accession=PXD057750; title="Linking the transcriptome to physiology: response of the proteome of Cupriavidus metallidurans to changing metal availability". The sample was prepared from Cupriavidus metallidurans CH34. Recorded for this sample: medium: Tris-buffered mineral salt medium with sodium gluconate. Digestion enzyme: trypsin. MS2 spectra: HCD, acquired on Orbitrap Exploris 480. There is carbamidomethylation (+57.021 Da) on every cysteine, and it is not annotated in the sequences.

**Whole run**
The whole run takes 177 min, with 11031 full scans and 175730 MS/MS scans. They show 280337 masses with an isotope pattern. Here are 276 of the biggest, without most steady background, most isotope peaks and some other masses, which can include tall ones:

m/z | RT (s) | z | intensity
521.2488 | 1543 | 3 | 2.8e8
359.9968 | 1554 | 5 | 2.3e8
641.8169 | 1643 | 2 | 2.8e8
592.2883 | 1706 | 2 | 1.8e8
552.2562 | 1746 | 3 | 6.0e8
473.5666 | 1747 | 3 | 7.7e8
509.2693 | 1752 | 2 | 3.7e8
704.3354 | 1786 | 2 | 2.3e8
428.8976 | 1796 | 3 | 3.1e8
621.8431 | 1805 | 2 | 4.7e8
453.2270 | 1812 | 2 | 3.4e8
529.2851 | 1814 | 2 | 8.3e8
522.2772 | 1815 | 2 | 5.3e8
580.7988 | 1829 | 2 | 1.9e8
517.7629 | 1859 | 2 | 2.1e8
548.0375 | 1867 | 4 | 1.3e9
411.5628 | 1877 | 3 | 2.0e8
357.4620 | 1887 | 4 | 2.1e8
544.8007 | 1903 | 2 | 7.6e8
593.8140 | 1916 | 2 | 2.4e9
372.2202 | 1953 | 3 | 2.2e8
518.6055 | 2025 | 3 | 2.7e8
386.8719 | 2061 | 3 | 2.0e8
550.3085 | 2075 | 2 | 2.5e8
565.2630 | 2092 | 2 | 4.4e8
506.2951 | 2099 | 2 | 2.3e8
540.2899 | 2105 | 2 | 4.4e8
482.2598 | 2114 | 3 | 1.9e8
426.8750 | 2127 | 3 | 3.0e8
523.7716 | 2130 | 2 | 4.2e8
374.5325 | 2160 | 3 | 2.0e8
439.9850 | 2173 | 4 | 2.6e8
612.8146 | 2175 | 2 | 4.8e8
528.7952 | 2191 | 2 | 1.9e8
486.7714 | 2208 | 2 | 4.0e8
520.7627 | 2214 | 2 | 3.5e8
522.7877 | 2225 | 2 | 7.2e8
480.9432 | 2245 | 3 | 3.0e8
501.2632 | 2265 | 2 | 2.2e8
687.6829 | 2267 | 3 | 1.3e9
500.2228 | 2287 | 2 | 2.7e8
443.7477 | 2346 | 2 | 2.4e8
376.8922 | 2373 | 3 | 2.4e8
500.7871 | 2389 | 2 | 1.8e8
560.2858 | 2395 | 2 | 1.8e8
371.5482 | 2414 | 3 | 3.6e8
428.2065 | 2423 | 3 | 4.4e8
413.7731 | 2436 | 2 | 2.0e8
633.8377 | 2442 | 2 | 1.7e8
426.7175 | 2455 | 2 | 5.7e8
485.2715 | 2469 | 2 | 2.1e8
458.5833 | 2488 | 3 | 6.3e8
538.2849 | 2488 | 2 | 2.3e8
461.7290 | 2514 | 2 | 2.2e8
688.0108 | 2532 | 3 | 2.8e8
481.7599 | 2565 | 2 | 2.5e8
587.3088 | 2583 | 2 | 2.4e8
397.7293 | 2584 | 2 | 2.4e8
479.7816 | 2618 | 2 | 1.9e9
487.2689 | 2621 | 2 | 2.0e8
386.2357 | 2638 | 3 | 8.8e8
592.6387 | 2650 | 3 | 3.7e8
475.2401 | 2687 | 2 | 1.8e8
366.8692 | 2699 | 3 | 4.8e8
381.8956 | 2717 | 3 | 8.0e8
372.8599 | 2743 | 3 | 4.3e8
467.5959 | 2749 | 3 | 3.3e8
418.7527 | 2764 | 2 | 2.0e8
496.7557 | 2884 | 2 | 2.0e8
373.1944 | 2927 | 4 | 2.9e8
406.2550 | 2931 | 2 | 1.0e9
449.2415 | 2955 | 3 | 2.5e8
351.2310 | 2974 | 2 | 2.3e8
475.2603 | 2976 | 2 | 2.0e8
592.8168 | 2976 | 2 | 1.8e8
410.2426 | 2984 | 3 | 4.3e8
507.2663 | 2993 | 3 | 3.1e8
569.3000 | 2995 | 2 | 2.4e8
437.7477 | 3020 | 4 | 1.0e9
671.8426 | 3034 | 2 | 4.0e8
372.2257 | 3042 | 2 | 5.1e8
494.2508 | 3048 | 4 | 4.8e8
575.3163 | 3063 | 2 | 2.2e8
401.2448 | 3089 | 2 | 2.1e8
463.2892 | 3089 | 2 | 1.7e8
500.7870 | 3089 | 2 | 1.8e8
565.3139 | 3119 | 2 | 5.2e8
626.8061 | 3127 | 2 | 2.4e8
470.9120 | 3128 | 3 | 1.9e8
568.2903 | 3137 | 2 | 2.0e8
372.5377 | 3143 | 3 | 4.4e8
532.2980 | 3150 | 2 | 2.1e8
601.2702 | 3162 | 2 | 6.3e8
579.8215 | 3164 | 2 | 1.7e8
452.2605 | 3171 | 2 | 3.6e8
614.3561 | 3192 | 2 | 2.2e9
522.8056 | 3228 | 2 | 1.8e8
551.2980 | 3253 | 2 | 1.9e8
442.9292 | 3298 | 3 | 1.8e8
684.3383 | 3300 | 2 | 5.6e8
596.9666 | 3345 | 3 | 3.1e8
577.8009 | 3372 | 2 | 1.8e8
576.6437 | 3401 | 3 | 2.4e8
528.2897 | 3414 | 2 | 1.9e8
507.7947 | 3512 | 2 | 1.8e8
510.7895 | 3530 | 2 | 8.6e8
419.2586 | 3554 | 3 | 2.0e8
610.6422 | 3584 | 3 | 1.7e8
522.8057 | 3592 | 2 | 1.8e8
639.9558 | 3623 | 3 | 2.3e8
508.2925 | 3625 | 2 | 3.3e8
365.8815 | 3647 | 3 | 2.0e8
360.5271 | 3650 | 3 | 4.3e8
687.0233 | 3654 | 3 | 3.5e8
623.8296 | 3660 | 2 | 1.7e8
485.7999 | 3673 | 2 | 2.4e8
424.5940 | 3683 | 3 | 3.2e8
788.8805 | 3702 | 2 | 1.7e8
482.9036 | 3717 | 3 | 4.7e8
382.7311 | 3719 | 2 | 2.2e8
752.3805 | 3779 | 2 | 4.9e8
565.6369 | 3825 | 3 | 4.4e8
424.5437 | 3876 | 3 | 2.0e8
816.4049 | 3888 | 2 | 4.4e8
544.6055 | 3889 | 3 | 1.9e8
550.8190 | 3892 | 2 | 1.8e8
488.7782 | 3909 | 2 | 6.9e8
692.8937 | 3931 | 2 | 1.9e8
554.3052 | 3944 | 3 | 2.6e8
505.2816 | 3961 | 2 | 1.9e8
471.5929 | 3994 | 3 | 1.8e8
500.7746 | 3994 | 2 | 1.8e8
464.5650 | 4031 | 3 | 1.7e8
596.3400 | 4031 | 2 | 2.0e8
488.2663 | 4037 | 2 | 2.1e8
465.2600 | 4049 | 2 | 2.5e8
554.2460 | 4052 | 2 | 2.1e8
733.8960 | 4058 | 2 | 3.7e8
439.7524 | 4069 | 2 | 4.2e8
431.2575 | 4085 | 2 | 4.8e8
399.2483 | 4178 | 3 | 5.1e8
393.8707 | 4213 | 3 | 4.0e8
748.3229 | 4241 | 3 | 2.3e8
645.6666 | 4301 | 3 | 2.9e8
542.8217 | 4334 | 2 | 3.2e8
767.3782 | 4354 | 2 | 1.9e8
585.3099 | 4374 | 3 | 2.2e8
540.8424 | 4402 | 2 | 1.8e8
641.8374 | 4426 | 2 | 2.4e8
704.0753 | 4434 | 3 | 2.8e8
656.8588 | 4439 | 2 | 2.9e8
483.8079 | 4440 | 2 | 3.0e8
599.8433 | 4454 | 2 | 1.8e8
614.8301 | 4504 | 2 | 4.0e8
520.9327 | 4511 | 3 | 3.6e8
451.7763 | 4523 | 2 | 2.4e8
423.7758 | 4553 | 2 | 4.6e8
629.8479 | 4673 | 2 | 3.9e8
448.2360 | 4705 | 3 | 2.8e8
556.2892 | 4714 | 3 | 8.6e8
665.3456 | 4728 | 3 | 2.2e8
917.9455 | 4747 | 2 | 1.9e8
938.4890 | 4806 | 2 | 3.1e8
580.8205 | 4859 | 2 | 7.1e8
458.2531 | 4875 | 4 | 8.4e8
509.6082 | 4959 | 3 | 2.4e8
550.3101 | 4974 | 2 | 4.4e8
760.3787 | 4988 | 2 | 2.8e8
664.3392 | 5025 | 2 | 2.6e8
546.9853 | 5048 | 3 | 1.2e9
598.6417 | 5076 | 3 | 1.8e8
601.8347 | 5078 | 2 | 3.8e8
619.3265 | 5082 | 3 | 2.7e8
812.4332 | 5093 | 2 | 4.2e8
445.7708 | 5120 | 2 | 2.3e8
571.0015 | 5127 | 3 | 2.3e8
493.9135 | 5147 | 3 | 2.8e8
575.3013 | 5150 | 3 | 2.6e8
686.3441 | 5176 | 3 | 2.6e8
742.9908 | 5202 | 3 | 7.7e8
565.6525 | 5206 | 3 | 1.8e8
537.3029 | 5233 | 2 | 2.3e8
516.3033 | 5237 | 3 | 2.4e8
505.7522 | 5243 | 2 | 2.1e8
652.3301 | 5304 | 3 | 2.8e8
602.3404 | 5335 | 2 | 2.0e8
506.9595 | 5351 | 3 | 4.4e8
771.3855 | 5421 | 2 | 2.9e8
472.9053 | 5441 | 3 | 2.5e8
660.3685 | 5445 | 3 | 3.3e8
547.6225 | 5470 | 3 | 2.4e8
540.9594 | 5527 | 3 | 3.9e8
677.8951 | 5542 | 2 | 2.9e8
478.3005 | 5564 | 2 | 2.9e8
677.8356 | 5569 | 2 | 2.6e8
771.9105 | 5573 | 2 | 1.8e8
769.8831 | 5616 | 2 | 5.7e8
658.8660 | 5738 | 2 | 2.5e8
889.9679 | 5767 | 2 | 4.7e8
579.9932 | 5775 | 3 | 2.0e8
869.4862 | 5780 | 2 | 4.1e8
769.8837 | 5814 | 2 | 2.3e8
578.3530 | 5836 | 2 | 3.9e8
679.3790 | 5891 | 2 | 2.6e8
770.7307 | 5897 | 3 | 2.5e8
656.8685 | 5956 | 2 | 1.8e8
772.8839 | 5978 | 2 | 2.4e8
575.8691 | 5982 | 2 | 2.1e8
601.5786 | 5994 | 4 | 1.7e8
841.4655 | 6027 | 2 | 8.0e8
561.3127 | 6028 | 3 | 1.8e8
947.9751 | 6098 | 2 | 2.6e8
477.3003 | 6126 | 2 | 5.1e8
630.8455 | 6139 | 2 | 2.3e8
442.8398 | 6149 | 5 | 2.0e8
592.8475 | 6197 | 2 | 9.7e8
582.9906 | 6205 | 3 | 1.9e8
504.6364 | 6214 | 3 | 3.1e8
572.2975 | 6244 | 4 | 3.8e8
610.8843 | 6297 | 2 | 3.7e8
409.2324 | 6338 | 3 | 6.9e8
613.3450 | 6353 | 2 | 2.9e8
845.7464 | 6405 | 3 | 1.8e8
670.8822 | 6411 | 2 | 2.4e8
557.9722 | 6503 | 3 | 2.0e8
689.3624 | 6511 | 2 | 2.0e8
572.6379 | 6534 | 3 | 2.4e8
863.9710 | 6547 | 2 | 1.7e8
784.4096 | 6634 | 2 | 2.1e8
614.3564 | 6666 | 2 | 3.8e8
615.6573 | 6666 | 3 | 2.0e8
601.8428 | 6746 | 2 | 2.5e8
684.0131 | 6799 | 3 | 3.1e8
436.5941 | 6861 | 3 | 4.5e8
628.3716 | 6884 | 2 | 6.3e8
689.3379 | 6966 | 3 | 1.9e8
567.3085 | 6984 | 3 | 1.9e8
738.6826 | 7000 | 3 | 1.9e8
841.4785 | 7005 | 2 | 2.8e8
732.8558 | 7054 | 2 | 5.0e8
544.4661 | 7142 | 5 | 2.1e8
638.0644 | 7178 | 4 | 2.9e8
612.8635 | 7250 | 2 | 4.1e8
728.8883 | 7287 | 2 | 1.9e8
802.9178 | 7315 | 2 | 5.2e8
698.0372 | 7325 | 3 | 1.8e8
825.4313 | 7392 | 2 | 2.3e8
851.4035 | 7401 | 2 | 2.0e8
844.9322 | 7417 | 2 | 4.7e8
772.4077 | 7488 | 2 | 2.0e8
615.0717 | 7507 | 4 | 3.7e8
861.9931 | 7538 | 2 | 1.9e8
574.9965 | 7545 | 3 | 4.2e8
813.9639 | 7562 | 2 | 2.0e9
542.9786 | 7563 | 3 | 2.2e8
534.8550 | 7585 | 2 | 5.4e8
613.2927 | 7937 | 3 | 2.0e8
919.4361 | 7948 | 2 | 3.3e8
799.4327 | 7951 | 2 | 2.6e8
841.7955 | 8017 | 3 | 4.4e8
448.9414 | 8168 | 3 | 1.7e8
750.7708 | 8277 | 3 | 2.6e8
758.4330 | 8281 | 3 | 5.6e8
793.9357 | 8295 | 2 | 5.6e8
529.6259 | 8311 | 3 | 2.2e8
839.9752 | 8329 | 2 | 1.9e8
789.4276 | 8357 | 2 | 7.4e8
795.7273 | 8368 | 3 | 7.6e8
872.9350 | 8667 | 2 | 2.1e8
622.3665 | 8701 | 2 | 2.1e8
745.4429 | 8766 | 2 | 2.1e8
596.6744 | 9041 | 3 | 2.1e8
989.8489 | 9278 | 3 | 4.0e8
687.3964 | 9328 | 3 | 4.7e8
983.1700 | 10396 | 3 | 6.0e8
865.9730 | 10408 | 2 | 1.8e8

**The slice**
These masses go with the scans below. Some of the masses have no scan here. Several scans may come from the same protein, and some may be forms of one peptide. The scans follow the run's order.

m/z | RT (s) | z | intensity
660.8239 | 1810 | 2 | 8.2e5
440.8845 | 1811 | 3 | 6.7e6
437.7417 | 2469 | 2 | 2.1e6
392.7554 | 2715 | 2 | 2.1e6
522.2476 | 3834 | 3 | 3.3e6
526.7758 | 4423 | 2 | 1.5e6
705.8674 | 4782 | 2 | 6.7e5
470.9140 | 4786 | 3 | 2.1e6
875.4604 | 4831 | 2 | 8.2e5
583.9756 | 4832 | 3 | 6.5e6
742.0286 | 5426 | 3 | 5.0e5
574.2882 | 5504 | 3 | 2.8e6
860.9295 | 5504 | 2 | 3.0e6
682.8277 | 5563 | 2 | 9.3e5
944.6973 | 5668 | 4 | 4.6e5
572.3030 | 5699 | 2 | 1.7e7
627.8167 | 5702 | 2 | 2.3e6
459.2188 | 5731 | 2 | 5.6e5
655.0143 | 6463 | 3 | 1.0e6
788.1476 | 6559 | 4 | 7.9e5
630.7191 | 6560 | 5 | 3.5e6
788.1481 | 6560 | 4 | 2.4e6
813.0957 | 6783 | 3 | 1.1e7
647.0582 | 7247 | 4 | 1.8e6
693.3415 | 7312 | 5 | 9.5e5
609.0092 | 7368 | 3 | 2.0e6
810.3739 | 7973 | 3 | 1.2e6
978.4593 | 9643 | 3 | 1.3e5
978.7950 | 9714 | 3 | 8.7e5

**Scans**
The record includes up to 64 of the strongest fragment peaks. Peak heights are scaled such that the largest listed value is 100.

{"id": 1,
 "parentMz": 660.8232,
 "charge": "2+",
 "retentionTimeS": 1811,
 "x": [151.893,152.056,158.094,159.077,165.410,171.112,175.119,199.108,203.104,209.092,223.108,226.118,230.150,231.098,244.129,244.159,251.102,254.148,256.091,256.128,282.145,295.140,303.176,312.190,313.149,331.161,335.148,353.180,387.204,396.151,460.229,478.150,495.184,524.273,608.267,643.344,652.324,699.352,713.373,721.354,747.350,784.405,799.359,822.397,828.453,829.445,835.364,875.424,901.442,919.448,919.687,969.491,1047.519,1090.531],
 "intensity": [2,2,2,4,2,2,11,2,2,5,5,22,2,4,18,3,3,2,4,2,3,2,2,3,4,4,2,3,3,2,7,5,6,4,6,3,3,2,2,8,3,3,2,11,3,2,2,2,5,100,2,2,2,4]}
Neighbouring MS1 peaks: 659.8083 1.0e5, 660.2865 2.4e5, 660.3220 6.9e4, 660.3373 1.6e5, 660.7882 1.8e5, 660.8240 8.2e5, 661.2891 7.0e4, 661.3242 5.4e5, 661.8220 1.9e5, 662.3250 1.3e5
Best match: ASDKPTLICCR, secure, 99%
Fragment assignments:
y_1-NH3: 158.094
b_2: 159.077
internal PT-CO: 171.112
y_1: 175.119
internal PT: 199.108
internal DK: 244.129
b_3-H2O: 256.091
internal PTL: 312.190
internal SDK-H2O: 313.149
internal SDK: 331.161
y_2: 335.148
internal LIC: 387.204
y_7²⁺: 460.229
y_3-NH3: 478.150
y_3: 495.184
y_8²⁺: 524.273
y_4: 608.267
b_7: 713.373
y_5: 721.354
y_6: 822.397
y_7-H2O: 901.442
y_7: 919.448

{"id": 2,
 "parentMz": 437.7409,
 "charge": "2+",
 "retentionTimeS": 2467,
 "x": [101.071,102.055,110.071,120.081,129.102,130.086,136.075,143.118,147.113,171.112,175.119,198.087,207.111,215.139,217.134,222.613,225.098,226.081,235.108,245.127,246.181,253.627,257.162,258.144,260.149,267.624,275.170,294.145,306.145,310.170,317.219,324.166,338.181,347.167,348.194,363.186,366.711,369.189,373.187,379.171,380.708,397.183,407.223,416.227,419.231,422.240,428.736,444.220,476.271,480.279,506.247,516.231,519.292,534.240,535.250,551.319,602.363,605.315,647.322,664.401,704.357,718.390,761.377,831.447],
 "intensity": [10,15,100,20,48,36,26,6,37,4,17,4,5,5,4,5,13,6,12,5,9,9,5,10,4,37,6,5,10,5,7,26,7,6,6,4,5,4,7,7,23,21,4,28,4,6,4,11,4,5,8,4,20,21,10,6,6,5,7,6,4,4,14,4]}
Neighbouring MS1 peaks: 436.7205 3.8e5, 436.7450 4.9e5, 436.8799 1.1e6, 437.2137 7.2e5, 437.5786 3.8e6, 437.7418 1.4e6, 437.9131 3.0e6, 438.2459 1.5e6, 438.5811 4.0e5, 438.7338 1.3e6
Best match: QNLPFQK, favoured, 80%
Fragment assignments:
a_1: 101.071
imm(F): 120.081
y_1-H2O: 129.102
y_1-NH3: 130.086
y_1: 147.113
b_2-H2O: 225.098
b_2-NH3: 226.081
y_2-H2O: 257.162
y_2-NH3: 258.144
y_4²⁺: 260.149
y_2: 275.170
b_3-H2O: 338.181
internal PFQ: 373.187
y_3: 422.240
parent-H2O²⁺: 428.736
y_4: 519.292

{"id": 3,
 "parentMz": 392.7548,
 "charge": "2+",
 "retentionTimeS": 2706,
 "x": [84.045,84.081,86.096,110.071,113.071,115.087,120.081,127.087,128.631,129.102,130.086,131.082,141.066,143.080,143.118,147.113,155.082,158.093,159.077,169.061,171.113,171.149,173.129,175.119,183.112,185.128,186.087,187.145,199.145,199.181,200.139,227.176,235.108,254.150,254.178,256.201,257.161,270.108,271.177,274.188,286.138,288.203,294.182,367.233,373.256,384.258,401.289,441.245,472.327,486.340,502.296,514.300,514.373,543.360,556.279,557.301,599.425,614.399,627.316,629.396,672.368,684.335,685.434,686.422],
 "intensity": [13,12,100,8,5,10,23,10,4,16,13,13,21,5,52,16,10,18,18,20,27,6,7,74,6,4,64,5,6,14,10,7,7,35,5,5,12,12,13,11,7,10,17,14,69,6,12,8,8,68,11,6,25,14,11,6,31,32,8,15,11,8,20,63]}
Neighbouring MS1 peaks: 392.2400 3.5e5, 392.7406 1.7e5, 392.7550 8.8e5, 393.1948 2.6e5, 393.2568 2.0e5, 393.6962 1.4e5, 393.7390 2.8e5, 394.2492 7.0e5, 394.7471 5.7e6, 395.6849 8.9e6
Best match: VAAAAILR, secure, 99%
Fragment assignments:
imm(L/I): 86.096
a_2: 143.118
y_1-NH3: 158.093
b_2: 171.113
y_1: 175.119
y_2-NH3: 271.177
y_2: 288.203
y_3-NH3: 384.258
y_3: 401.289
y_4: 472.327
y_5: 543.360
y_6: 614.399
y_7: 685.434

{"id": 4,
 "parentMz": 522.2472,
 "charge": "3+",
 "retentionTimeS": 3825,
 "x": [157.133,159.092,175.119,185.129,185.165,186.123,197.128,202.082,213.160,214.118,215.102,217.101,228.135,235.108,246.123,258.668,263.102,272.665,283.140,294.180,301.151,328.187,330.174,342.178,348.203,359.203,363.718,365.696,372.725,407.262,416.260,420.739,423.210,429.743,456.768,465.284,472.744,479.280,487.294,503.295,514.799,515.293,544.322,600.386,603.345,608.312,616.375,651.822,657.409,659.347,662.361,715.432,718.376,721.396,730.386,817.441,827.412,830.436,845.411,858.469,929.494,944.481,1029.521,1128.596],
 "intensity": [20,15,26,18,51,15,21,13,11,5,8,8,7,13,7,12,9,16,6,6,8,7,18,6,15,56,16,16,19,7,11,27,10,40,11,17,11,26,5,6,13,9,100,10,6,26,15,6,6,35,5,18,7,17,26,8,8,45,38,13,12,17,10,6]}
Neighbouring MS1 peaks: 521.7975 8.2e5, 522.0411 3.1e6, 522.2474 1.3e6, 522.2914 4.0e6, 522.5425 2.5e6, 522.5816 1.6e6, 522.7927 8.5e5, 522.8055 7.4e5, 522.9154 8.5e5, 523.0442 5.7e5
Best match: FDSWGNHINYGVR, probable, 90%
Fragment assignments:
imm(W): 159.092
y_1: 175.119
a_2: 235.108
b_2: 263.102
y_5: 608.312
y_11²⁺: 651.822
y_6: 721.396
y_7: 858.469
y_9: 1029.521

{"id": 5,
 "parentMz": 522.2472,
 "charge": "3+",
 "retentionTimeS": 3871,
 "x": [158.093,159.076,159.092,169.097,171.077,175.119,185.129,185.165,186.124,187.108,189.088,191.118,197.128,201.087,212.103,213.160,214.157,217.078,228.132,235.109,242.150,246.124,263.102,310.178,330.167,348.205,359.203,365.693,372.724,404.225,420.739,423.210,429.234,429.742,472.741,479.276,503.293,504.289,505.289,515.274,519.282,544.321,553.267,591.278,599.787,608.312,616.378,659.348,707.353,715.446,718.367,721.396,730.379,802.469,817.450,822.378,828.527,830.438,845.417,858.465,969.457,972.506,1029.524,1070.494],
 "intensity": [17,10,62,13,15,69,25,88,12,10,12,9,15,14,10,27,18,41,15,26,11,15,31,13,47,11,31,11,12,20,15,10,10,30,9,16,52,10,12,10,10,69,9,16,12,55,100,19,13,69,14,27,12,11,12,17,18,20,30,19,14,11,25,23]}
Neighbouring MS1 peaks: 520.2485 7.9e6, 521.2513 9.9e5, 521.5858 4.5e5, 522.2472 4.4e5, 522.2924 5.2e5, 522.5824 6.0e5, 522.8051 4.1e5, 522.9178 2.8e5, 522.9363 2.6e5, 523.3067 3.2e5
The same precursor as scan 4. Recurring here: that scan's b_2, y_1, y_5, y_6, y_7 and y_9.
Best match: FDSWGNHINYGVR, secure, 99%
Fragment assignments:
y_1-NH3: 158.093
imm(W): 159.092
y_1: 175.119
a_2: 235.109
b_2: 263.102
y_9²⁺: 515.274
y_5-NH3: 591.278
y_10-NH3²⁺: 599.787
y_5: 608.312
y_6: 721.396
y_7: 858.465
y_8: 972.506
y_9: 1029.524
Likely also present: TDIVIVSAAR (2+), giving b_3 330.167, y_4 404.225, b_4 429.234, y_5 503.293, y_6 616.378, y_7 715.446, y_8 828.527

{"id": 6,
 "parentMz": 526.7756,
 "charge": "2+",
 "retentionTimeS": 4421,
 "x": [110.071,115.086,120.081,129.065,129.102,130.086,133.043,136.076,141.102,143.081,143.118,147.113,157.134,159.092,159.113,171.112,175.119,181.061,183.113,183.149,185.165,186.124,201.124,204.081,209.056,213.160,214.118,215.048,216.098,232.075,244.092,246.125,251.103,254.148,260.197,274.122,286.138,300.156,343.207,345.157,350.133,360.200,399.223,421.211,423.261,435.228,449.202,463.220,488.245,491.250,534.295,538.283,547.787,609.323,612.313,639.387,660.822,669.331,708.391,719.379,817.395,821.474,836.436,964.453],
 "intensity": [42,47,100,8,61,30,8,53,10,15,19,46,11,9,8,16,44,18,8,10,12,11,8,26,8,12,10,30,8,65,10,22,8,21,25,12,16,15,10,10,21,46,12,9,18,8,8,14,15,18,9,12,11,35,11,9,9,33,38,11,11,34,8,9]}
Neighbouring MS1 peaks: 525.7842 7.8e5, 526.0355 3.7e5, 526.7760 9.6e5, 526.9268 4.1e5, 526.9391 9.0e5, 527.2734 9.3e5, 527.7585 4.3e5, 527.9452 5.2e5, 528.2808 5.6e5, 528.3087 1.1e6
Best match: ACLVADYLK, secure, 99%
Fragment assignments:
y_1-H2O: 129.102
y_1-NH3: 130.086
imm(C(cam)): 133.043
imm(Y): 136.076
y_1: 147.113
a_2: 204.081
b_2: 232.075
y_2: 260.197
internal VAD: 286.138
b_3: 345.157
internal ADY: 350.133
internal LVAD: 399.223
y_3: 423.261
internal VADY: 449.202
internal ADYL: 463.220
y_8²⁺: 491.250
y_4: 538.283
y_5: 609.323
y_6: 708.391
y_7: 821.474

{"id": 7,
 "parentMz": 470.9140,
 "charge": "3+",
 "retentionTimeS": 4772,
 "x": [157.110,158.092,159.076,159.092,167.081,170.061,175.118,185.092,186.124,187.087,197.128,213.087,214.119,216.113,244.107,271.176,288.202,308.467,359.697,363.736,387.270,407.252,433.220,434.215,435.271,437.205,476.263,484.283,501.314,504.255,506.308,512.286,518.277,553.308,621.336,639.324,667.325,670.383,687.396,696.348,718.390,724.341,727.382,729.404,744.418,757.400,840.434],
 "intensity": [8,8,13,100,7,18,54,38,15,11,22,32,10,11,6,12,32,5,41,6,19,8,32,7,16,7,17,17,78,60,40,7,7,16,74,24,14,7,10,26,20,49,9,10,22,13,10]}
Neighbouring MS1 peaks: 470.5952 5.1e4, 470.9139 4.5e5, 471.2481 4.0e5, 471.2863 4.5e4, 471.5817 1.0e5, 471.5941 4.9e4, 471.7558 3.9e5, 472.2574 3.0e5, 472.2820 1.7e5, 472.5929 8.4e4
Best match: RFEAYGWNVIR, secure, 99%
Fragment assignments:
y_1-H2O: 157.110
y_1-NH3: 158.092
imm(W): 159.092
y_1: 175.118
internal NV-CO: 186.124
internal NV: 214.119
internal GW-CO: 216.113
internal GW: 244.107
y_2-NH3: 271.176
y_2: 288.202
y_3: 387.270
b_3: 433.220
a_4: 476.263
y_4-NH3: 484.283
y_4: 501.314
b_4: 504.255
a_5: 639.324
b_5: 667.325
y_5: 687.396
a_6: 696.348
b_6: 724.341
y_6-NH3: 727.382
y_6: 744.418

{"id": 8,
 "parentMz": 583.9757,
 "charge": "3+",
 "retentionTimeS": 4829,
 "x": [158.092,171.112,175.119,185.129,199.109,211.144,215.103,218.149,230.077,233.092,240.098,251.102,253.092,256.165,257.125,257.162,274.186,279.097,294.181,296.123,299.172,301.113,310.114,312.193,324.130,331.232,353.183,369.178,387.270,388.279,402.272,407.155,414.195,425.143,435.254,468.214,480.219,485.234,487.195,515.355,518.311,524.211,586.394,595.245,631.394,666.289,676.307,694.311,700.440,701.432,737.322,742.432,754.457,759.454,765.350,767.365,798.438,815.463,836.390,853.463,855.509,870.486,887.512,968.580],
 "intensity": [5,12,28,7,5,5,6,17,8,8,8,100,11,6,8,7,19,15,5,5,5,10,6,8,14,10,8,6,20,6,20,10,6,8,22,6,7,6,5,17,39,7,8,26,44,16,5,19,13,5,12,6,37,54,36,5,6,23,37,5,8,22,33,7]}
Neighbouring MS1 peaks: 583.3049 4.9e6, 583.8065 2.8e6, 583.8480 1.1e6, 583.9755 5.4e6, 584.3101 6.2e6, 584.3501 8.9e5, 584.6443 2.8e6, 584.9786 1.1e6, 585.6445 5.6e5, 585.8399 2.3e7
Best match: AVDGHDVAAVDNAIALAK, secure, 99%
Fragment assignments:
b_2: 171.112
y_2: 218.149
internal AIA: 256.165
internal NAI: 299.172
internal DNA: 301.113
internal DGH: 310.114
y_3: 331.232
y_4: 402.272
internal DNAI: 414.195
internal DGHD: 425.143
b_5: 480.219
y_5: 515.355
y_6: 586.394
b_6: 595.245
b_7-H2O: 676.307
b_7: 694.311
y_7: 700.440
b_8: 765.350
y_8-NH3: 798.438
y_8: 815.463
b_9: 836.390
Likely also present: DYQQLMIVR (2+), giving y_1 175.119, y_2 274.186, b_2 279.097, y_3 387.270, b_3 407.155, y_4 518.311, y_5 631.394, y_6 759.454, y_7 887.512

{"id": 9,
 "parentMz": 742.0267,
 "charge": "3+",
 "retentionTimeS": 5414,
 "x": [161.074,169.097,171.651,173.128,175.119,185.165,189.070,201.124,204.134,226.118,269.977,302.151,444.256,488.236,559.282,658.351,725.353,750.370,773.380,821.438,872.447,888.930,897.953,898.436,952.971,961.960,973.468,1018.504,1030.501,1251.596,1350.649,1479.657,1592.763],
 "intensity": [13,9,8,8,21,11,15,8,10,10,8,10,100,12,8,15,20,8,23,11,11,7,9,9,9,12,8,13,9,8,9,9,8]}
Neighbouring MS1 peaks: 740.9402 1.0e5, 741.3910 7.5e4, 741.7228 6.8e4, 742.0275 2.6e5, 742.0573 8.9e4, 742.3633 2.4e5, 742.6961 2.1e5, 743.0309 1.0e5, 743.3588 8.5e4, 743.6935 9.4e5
Best match: GMIEYRPQFETVDVDPATR, secure, 99%
Fragment assignments:
a_2: 161.074
internal PA: 169.097
internal TV-CO: 173.128
y_1: 175.119
b_2: 189.070
internal TV: 201.124
internal PQ: 226.118
b_3: 302.151
y_4: 444.256
b_8²⁺: 488.236
y_5: 559.282
y_6: 658.351
b_6: 750.370
y_7: 773.380
y_8: 872.447
y_15-NH3²⁺: 888.930
y_16-H2O²⁺: 952.971
y_16²⁺: 961.960
y_17²⁺: 1018.504
b_10: 1251.596

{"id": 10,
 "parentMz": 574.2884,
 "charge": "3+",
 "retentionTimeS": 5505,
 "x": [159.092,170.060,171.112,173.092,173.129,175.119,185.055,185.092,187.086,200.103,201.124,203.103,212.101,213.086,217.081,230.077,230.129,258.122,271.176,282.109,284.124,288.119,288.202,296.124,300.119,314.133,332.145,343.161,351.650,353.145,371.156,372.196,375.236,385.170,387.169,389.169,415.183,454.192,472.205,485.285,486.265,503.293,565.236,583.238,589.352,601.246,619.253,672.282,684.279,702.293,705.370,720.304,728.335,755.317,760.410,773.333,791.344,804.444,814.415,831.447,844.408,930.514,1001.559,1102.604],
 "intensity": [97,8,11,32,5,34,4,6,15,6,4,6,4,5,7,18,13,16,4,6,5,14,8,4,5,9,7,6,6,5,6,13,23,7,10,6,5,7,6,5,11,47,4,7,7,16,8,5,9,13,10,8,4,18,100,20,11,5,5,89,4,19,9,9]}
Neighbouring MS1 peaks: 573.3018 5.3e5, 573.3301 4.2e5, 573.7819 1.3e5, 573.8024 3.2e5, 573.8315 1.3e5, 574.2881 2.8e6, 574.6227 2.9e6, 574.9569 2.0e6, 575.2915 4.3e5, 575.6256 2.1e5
Best match: TADTTETAVAWAQSIR, secure, 99%
Fragment assignments:
imm(W): 159.092
internal AV: 171.112
b_2: 173.092
internal SI-CO: 173.129
y_1: 175.119
internal TT-H2O: 185.092
internal AQ: 200.103
internal SI: 201.124
internal TT: 203.103
internal DT: 217.081
internal AW-CO: 230.129
internal AW: 258.122
y_2-NH3: 271.176
b_3: 288.119
y_2: 288.202
internal TTE-H2O: 314.133
internal TTE: 332.145
b_4-H2O: 371.156
y_6-NH3²⁺: 372.196
y_3: 375.236
b_4: 389.169
b_5-H2O: 472.205
y_4-H2O: 485.285
y_4-NH3: 486.265
y_4: 503.293
b_6-H2O: 601.246
b_6: 619.253
b_7-H2O: 702.293
b_7: 720.304
y_6: 760.410
b_8-H2O: 773.333
b_8: 791.344
y_7-NH3: 814.415
y_7: 831.447
y_8: 930.514
y_9: 1001.559
y_10: 1102.604

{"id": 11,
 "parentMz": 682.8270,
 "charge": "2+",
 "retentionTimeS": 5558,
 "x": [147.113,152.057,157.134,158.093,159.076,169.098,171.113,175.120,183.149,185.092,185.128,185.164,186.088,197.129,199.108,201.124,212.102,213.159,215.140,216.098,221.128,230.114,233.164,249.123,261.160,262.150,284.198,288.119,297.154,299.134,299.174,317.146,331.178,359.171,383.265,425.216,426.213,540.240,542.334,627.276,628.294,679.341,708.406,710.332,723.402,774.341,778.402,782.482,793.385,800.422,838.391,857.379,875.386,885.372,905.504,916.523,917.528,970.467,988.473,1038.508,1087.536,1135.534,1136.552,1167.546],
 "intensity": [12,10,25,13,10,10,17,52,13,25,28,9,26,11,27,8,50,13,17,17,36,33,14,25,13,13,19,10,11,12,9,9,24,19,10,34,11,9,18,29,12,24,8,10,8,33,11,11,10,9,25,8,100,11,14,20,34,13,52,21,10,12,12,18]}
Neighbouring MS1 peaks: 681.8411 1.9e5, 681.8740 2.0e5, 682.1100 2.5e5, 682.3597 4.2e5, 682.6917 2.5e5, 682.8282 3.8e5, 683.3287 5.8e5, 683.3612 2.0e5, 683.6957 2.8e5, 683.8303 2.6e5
Best match: GATFLTFSDYSR, secure, 99%
Fragment assignments:
y_1-NH3: 158.093
y_1: 175.120
b_3-H2O: 212.102
b_3: 230.114
y_2: 262.150
b_4-H2O: 359.171
y_3: 425.216
y_4: 540.240
y_5: 627.276
y_6: 774.341
y_7-H2O: 857.379
y_7: 875.386
y_8-H2O: 970.467
y_8: 988.473
y_9: 1135.534

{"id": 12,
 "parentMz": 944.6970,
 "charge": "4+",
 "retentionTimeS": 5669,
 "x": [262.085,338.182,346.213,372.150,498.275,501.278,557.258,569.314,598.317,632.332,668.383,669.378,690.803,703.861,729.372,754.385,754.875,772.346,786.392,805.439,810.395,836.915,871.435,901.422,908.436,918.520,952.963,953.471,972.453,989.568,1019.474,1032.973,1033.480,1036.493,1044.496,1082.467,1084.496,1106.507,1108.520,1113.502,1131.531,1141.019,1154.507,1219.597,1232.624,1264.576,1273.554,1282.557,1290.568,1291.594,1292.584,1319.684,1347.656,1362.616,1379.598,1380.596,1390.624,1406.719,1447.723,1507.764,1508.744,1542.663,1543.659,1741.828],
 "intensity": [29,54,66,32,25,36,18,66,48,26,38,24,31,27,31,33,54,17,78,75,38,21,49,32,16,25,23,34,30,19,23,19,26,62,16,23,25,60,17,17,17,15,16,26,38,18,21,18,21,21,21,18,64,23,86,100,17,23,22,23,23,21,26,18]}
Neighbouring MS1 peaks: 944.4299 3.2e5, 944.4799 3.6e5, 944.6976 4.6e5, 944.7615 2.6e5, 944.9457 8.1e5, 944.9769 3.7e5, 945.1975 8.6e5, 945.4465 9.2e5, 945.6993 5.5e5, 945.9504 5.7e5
Best match: LLAGQDPDPEPVYTNTCYSFTSSNEAIHVASVHR, probable, 90%
Fragment assignments:
internal AGQD: 372.150
y_4: 498.275
y_5: 569.314
b_6: 598.317
y_6: 668.383
y_13²⁺: 703.861
y_14²⁺: 754.385
y_7: 805.439
b_8: 810.395
y_16²⁺: 871.435
y_8: 918.520
y_17²⁺: 952.963
y_17²⁺ 13C: 953.471
y_9: 989.568
b_10-NH3: 1019.474
y_18²⁺: 1032.973
y_18²⁺ 13C: 1033.480
b_10: 1036.493
y_20-H2O²⁺: 1131.531
b_12: 1232.624
y_12: 1319.684
y_13: 1406.719
y_14: 1507.764
y_16: 1741.828
Likely also present: EIAQVGAISANSDASIGER (2+), giving y_6 632.332, y_11 1106.507, y_12 1219.597, y_14 1347.656

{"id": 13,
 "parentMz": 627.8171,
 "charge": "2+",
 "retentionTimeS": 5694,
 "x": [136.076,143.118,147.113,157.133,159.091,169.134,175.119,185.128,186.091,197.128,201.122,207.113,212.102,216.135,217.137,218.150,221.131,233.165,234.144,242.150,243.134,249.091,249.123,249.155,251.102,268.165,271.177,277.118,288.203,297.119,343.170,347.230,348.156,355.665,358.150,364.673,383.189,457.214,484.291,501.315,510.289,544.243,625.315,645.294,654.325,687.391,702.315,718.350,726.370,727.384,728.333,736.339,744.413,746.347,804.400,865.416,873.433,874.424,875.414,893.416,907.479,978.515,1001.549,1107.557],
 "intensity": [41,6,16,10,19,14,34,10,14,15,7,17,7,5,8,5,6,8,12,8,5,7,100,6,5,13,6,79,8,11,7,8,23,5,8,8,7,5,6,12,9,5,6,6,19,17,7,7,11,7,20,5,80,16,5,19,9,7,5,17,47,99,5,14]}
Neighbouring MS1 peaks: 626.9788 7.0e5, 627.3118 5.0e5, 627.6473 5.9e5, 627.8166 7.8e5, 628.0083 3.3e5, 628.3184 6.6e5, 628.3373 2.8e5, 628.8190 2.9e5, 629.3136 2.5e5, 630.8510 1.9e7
Compared with scan 7, this peptide measures about 156.10 Da lighter. The peaks in common include that scan's y_1, y_2, y_4, y_5 and y_6. Moved by the same mass: scan 7's b_3 to 277.118 (b_2 here), b_4 to 348.156 (b_3 here).
Best match: FEAYGWNVIR, secure, 99%
Fragment assignments:
imm(Y): 136.076
imm(W): 159.091
y_1: 175.119
a_2: 249.123
y_2-NH3: 271.177
b_2: 277.118
y_2: 288.203
b_3: 348.156
internal GWN: 358.150
y_4-NH3: 484.291
y_4: 501.315
y_5: 687.391
y_6-NH3: 727.384
y_6: 744.413
y_7: 907.479
y_8: 978.515
y_9: 1107.557

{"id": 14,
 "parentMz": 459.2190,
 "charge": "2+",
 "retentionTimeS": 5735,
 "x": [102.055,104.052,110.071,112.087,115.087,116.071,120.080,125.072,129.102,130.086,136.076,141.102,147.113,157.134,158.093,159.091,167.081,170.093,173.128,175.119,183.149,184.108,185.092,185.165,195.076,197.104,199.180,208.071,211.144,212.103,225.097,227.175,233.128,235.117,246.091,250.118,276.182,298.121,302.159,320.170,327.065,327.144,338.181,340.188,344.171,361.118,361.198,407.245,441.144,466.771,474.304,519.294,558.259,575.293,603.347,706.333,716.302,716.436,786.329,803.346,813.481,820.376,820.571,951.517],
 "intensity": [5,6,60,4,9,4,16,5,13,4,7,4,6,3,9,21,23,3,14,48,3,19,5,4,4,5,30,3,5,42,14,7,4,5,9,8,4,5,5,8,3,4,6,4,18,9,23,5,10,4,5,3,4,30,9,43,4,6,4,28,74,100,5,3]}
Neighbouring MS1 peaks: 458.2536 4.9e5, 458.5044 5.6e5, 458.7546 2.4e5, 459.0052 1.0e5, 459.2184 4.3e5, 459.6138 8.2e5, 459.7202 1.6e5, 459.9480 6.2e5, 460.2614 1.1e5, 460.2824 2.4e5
Best match: PNMDVWR, secure, 99%
Fragment assignments:
imm(M): 104.052
imm(R-NH3): 112.087
y_1-NH3: 158.093
imm(W): 159.091
y_1: 175.119
a_2: 184.108
b_2-NH3: 195.076
b_2: 212.103
internal NM: 246.091
y_2-NH3: 344.171
internal NMD: 361.118
y_2: 361.198
b_4-NH3: 441.144
y_4: 575.293
y_5: 706.333
y_6-NH3: 803.346
y_6: 820.376

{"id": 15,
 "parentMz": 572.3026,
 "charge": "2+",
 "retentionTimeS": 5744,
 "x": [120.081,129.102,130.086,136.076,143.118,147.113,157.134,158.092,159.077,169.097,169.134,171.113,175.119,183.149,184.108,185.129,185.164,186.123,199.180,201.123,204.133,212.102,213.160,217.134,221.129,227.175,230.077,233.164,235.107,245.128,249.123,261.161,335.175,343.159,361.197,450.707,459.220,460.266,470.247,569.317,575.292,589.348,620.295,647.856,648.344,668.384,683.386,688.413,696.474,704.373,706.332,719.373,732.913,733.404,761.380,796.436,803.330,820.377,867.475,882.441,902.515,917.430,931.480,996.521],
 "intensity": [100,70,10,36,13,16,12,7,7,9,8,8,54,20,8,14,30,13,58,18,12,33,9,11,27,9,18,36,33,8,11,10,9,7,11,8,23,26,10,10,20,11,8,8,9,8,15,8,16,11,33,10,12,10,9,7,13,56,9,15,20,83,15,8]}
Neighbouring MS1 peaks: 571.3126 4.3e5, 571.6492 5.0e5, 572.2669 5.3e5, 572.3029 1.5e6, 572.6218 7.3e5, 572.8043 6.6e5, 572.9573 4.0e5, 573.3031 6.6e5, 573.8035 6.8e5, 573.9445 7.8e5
Relative to scan 14, this peptide measures about 226.17 Da heavier. The peaks in common include scan 14's y_1, y_2, y_4, y_5 and y_6.
Best match: LIPNMDVWR, secure, 99%
Fragment assignments:
y_1-NH3: 158.092
y_1: 175.119
a_2: 199.180
b_2: 227.175
y_2: 361.197
y_7-NH3²⁺: 450.707
y_7²⁺: 459.220
y_3: 460.266
b_5: 569.317
y_4: 575.292
y_5: 706.332
y_6: 820.377
y_7: 917.430

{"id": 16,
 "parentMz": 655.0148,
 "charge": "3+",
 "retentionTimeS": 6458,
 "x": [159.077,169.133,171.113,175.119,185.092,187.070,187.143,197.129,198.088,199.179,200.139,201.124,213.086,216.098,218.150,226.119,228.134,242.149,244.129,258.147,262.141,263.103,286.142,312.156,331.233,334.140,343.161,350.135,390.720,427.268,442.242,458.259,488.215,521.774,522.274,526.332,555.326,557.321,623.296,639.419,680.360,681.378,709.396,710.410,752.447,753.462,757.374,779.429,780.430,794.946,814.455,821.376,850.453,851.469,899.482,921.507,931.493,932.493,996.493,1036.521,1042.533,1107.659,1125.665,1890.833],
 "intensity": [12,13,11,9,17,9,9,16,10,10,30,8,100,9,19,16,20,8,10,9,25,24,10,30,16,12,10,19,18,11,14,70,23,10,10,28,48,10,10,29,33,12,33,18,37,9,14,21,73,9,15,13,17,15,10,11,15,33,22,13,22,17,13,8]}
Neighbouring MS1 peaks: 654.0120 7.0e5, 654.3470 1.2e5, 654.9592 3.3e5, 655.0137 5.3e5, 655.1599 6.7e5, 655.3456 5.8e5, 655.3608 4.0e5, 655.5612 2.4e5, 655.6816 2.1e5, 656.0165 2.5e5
Best match: VRGELPGAFDAAVDAYIAK, secure, 99%
Fragment assignments:
y_2-H2O: 200.139
y_2-NH3: 201.124
y_2: 218.150
internal PGA: 226.119
internal AAV: 242.149
internal AVD: 286.142
y_3: 331.233
internal AFD: 334.140
internal DAY: 350.135
b_8²⁺: 390.720
b_4: 442.242
internal PGAFD: 488.215
b_10²⁺: 521.774
b_10²⁺ 13C: 522.274
b_5: 555.326
y_6: 680.360
b_7: 709.396
y_7: 779.429
b_8: 780.430
y_8: 850.453
y_9: 921.507
y_18²⁺: 932.493
y_10: 1036.521
b_10: 1042.533

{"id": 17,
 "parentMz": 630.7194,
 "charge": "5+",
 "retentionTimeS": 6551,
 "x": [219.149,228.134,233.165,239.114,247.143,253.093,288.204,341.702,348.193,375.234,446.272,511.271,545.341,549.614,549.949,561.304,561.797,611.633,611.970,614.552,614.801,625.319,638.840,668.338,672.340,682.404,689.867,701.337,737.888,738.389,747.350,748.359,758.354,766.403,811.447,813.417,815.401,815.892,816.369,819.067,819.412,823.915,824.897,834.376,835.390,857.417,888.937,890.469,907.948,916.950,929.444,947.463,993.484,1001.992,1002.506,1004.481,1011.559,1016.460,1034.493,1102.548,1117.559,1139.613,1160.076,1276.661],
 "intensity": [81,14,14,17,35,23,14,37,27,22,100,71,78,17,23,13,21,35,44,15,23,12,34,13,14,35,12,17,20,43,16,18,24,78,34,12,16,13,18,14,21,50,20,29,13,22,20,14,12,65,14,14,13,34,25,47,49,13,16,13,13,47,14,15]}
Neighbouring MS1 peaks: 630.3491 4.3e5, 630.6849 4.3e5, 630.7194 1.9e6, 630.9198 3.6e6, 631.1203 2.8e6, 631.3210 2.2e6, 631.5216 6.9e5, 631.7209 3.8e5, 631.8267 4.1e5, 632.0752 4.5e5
Best match: SLFVFTHDSIGLGEDGPTHQSIEHVASLR, secure, 99%
Fragment assignments:
internal FV-CO: 219.149
y_6³⁺: 228.134
internal TH: 239.114
internal FV: 247.143
internal HD: 253.093
y_2: 288.204
y_6²⁺: 341.702
b_3: 348.193
y_3: 375.234
y_4: 446.272
y_14³⁺: 511.271
y_5: 545.341
y_15³⁺: 549.614
y_15³⁺ 13C: 549.949
y_10-H2O²⁺: 561.304
y_10-NH3²⁺: 561.797
y_17³⁺: 611.633
y_17³⁺ 13C: 611.970
y_11²⁺: 638.840
y_19³⁺: 668.338
y_6: 682.404
y_13²⁺: 737.888
y_14²⁺: 766.403
y_7: 811.447
y_15-NH3²⁺: 815.401
y_23³⁺: 819.067
y_15²⁺: 823.915
y_17-H2O²⁺: 907.948
y_17²⁺: 916.950
b_8-H2O: 929.444
b_8: 947.463
y_19-NH3²⁺: 993.484
y_19²⁺: 1001.992
y_9: 1011.559
b_9: 1034.493
y_10: 1139.613
y_11: 1276.661

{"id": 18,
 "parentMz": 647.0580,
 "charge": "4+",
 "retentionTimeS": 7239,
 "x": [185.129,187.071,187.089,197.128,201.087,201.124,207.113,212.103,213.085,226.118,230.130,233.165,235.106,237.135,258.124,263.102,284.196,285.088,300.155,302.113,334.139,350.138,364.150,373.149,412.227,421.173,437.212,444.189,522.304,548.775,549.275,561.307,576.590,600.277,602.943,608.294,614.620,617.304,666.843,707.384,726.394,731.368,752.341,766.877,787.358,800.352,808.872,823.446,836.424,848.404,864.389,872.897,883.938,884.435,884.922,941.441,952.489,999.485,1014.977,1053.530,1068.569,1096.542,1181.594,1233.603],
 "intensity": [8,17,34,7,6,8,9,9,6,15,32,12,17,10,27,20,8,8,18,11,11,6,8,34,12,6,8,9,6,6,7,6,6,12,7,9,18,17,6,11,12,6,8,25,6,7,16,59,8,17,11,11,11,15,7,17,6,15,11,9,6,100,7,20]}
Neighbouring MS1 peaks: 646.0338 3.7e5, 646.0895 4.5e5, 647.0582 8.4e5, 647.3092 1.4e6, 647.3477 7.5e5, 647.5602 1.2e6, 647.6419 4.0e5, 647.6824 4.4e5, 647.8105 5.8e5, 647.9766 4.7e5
Best match: AWDALFDAYAEVHPYEAGEFKR, secure, 99%
Fragment assignments:
internal AL: 185.129
internal DA: 187.071
internal AE: 201.087
internal AY-CO: 207.113
a_2: 230.130
internal AY: 235.106
internal VH: 237.135
b_2: 258.124
internal FD: 263.102
internal DAL: 300.155
internal WD: 302.113
internal FDA: 334.139
internal DAY: 350.138
internal YAE: 364.150
b_3: 373.149
internal DAYA: 421.173
internal AEVH: 437.212
b_4: 444.189
y_9²⁺: 548.775
y_9²⁺ 13C: 549.275
y_4-H2O: 561.307
y_10-H2O²⁺: 608.294
y_10²⁺: 617.304
y_11²⁺: 666.843
y_6: 707.384
y_12²⁺: 731.368
y_13²⁺: 766.877
y_7: 836.424
y_14²⁺: 848.404
y_15²⁺: 883.938
y_15²⁺ 13C: 884.435
y_16²⁺: 941.441
y_8: 999.485
y_17²⁺: 1014.977
y_9: 1096.542
y_10: 1233.603

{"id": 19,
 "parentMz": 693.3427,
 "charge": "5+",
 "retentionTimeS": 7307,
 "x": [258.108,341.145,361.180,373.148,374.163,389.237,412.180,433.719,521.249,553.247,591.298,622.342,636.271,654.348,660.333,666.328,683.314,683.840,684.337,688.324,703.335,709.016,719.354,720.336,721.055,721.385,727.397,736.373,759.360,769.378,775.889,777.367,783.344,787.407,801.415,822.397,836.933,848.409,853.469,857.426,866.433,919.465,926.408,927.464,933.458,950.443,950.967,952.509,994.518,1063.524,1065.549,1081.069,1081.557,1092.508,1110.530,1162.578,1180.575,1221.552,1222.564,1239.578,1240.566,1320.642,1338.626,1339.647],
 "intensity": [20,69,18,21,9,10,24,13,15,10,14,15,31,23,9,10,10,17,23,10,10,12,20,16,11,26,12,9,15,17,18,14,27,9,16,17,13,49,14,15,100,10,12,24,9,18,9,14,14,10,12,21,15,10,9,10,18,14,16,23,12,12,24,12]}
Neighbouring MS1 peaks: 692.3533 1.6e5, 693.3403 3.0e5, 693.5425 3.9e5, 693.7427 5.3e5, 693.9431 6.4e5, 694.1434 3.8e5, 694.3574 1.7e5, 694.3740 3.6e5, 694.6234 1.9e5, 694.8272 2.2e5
Best match: EALGWTHAPFEVPQDAYLAWDAKPN[+0.9840]GHALEK, secure, 98%
Fragment assignments:
internal PQD: 341.145
internal AWD: 373.148
y_3: 389.237
internal PQDA: 412.180
b_8²⁺: 433.719
y_6: 654.348
y_12²⁺: 683.840
y_12²⁺ 13C: 684.337
internal PQDAYL: 688.324
y_19³⁺: 709.016
y_13²⁺: 719.354
y_7: 769.378
y_14²⁺: 775.889
b_7-H2O: 777.367
b_8-H2O: 848.409
y_15²⁺: 857.426
y_8: 866.433
y_17²⁺: 950.443
y_9: 994.518
y_10: 1065.549
b_10-H2O: 1092.508
b_10: 1110.530
y_11-H2O: 1162.578
y_11: 1180.575
b_11-H2O: 1221.552
b_11-H2O 13C: 1222.564
b_11: 1239.578
b_12-H2O: 1320.642
b_12: 1338.626

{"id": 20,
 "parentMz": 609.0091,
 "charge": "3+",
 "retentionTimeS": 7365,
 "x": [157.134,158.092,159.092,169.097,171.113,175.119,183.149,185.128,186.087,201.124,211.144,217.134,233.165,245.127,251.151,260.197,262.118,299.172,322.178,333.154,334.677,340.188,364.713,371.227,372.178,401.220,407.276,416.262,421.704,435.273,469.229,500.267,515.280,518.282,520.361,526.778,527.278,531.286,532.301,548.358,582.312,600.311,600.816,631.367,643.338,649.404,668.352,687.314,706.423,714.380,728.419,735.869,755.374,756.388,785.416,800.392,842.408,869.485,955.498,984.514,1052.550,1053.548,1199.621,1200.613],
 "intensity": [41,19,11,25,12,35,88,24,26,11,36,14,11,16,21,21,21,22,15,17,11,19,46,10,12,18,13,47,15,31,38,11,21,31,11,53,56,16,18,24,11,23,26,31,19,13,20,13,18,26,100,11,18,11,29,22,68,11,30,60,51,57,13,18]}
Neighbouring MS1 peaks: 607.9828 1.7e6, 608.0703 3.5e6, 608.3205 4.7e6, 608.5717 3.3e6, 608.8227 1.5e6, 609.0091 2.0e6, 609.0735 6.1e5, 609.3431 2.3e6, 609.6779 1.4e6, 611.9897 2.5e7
Best match: ALLHLTGYDLPIEELK, secure, 99%
Fragment assignments:
a_2: 157.134
b_2: 185.128
y_2: 260.197
internal PIE-H2O: 322.178
internal PIE: 340.188
y_6²⁺: 364.713
y_3-H2O: 371.227
internal IEE: 372.178
a_4: 407.276
b_4: 435.273
internal PIEE: 469.229
y_4-H2O: 500.267
y_4: 518.282
a_5: 520.361
b_5: 548.358
internal PIEEL: 582.312
y_5: 631.367
b_6: 649.404
b_7: 706.423
y_6: 728.419
b_8: 869.485
b_9: 984.514

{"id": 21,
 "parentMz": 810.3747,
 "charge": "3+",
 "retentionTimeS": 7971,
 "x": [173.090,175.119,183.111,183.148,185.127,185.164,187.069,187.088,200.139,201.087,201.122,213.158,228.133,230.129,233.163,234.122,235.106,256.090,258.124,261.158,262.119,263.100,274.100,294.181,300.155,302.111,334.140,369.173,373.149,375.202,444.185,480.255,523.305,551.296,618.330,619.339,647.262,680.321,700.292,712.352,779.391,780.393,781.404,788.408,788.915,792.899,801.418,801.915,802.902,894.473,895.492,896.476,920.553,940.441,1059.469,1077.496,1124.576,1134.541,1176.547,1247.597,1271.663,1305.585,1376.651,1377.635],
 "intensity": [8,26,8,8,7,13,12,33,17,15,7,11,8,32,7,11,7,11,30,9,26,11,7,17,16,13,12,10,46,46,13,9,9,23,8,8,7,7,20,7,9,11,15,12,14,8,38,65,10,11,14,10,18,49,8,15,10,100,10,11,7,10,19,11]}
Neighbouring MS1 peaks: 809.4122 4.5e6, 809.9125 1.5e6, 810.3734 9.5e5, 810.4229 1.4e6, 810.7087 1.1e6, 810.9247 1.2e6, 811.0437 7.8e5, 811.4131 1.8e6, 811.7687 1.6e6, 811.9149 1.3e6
Relative to scan 18, this peptide measures about 156.10 Da lighter. Shared peaks include that scan's b_2, b_3 and b_4. Moved by the same mass: scan 18's y_7 to 680.321 (y_6 here), y_9 to 940.441 (y_8 here), y_10 to 1077.496 (y_9 here).
Best match: AWDALFDAYAEVHPYEAGEFK, secure, 99%
Fragment assignments:
a_2: 230.129
b_2: 258.124
y_2: 294.181
internal DAL: 300.155
internal FDA: 334.140
b_3: 373.149
b_4: 444.185
internal PYEAGE: 647.262
y_6: 680.321
y_8: 940.441
y_9-H2O: 1059.469
y_9: 1077.496
y_10: 1176.547
y_11: 1305.585
y_12: 1376.651

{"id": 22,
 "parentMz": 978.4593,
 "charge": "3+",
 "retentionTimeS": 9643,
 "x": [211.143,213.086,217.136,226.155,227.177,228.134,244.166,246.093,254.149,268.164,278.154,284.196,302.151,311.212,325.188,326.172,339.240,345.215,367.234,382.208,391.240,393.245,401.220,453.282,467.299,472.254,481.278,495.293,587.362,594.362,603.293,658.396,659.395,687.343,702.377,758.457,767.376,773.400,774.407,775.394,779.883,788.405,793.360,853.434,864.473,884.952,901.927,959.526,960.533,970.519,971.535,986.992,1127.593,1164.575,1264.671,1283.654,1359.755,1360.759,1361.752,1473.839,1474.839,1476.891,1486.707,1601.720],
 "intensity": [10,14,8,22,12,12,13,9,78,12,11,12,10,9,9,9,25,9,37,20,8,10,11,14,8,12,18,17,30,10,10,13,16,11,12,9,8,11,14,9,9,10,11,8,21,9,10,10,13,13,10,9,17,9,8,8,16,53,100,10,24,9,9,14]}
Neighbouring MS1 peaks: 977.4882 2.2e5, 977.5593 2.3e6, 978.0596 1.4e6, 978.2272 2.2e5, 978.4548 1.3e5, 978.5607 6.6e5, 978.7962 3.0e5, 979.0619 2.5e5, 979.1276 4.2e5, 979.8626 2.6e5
Best match: LIGFWDDN[+0.9840]GISIDGDVVHWFADDTPK, favoured, 70%
Fragment assignments:
y_2-H2O: 226.155
b_2: 227.177
y_2: 244.166
b_3: 284.196
y_3: 345.215
y_7: 793.360
y_13: 1486.707
y_14: 1601.720

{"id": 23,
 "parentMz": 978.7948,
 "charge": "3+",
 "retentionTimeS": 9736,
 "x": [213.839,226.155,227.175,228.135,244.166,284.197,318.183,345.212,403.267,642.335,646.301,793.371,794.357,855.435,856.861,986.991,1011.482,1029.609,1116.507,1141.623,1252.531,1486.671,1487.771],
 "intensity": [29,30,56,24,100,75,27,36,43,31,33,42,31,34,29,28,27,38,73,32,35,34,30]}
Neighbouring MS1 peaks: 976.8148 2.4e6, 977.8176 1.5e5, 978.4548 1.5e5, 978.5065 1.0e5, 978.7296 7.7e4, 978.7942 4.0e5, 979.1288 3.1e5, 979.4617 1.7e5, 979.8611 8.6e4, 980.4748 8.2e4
Best match: LIGFWDDN[+0.9840]GISIDGDVVHWFADDTPK picked at isotope +1, probable, 90%
Fragment assignments:
y_2-H2O: 226.155
b_2: 227.175
y_2: 244.166
b_3: 284.197
internal IGF: 318.183
y_3: 345.212
y_6: 646.301
y_7: 793.371
y_9: 1116.507

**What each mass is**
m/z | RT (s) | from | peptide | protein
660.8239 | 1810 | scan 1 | ASDKPTLICCR | cbbT2
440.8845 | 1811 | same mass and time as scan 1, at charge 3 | ASDKPTLICCR | cbbT2
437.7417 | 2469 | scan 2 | QNLPFQK (uncertain) | cbbT2, if the peptide is right
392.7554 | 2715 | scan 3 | VAAAAILR | soxF
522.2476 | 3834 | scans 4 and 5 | FDSWGNHINYGVR | cbbT2
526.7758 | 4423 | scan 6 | ACLVADYLK | soxF
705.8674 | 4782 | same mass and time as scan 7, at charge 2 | RFEAYGWNVIR | cbbT2
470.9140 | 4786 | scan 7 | RFEAYGWNVIR | cbbT2
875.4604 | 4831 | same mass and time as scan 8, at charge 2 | AVDGHDVAAVDNAIALAK | cbbT2
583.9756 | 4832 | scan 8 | AVDGHDVAAVDNAIALAK | cbbT2
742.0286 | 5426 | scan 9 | GMIEYRPQFETVDVDPATR | soxF
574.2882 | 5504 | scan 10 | TADTTETAVAWAQSIR | cbbT2
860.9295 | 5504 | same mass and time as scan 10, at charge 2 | TADTTETAVAWAQSIR | cbbT2
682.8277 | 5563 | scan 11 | GATFLTFSDYSR | cbbT2
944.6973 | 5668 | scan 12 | LLAGQDPDPEPVYTNTCYSFTSSNEAIHVASVHR | soxF
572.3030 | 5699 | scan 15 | LIPNMDVWR | cbbT2
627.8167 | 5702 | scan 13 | FEAYGWNVIR | cbbT2
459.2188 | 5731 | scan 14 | PNMDVWR | cbbT2
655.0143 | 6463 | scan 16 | VRGELPGAFDAAVDAYIAK | cbbT2
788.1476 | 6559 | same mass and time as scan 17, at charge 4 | SLFVFTHDSIGLGEDGPTHQSIEHVASLR | cbbT2
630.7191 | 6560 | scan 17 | SLFVFTHDSIGLGEDGPTHQSIEHVASLR | cbbT2
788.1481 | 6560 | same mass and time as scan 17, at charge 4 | SLFVFTHDSIGLGEDGPTHQSIEHVASLR | cbbT2
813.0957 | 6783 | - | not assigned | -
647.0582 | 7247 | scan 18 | AWDALFDAYAEVHPYEAGEFKR | cbbT2
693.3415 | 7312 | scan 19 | EALGWTHAPFEVPQDAYLAWDAKPN[+0.9840]GHALEK | cbbT2
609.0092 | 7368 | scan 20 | ALLHLTGYDLPIEELK | cbbT2
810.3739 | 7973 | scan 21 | AWDALFDAYAEVHPYEAGEFK | cbbT2
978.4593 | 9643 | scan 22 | LIGFWDDN[+0.9840]GISIDGDVVHWFADDTPK (uncertain) | cbbT2, if the peptide is right
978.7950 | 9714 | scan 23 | LIGFWDDN[+0.9840]GISIDGDVVHWFADDTPK picked at isotope +1 | cbbT2

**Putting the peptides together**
- Scans 1, 4, 5, 7, 8, 10, 11, 13, 14, 15, 16, 17, 18, 19, 20, 21 and 23: 16 peptides of Transketolase (cbbT2, Q1LJ23). These scans cover residues 67-82, 172-237, 268-320, 322-340, 391-403, 424-435 and 448-501 of its 659 residues. Scans 2 and 22 may belong here too.
- Scans 3, 6, 9 and 12: 4 peptides of Probable sulfide dehydrogenase flavocytochrome c oxidoreductase protein (soxF, Q1LHS8). These scans cover residues 201-209, 243-261 and 342-383 of its 426 residues.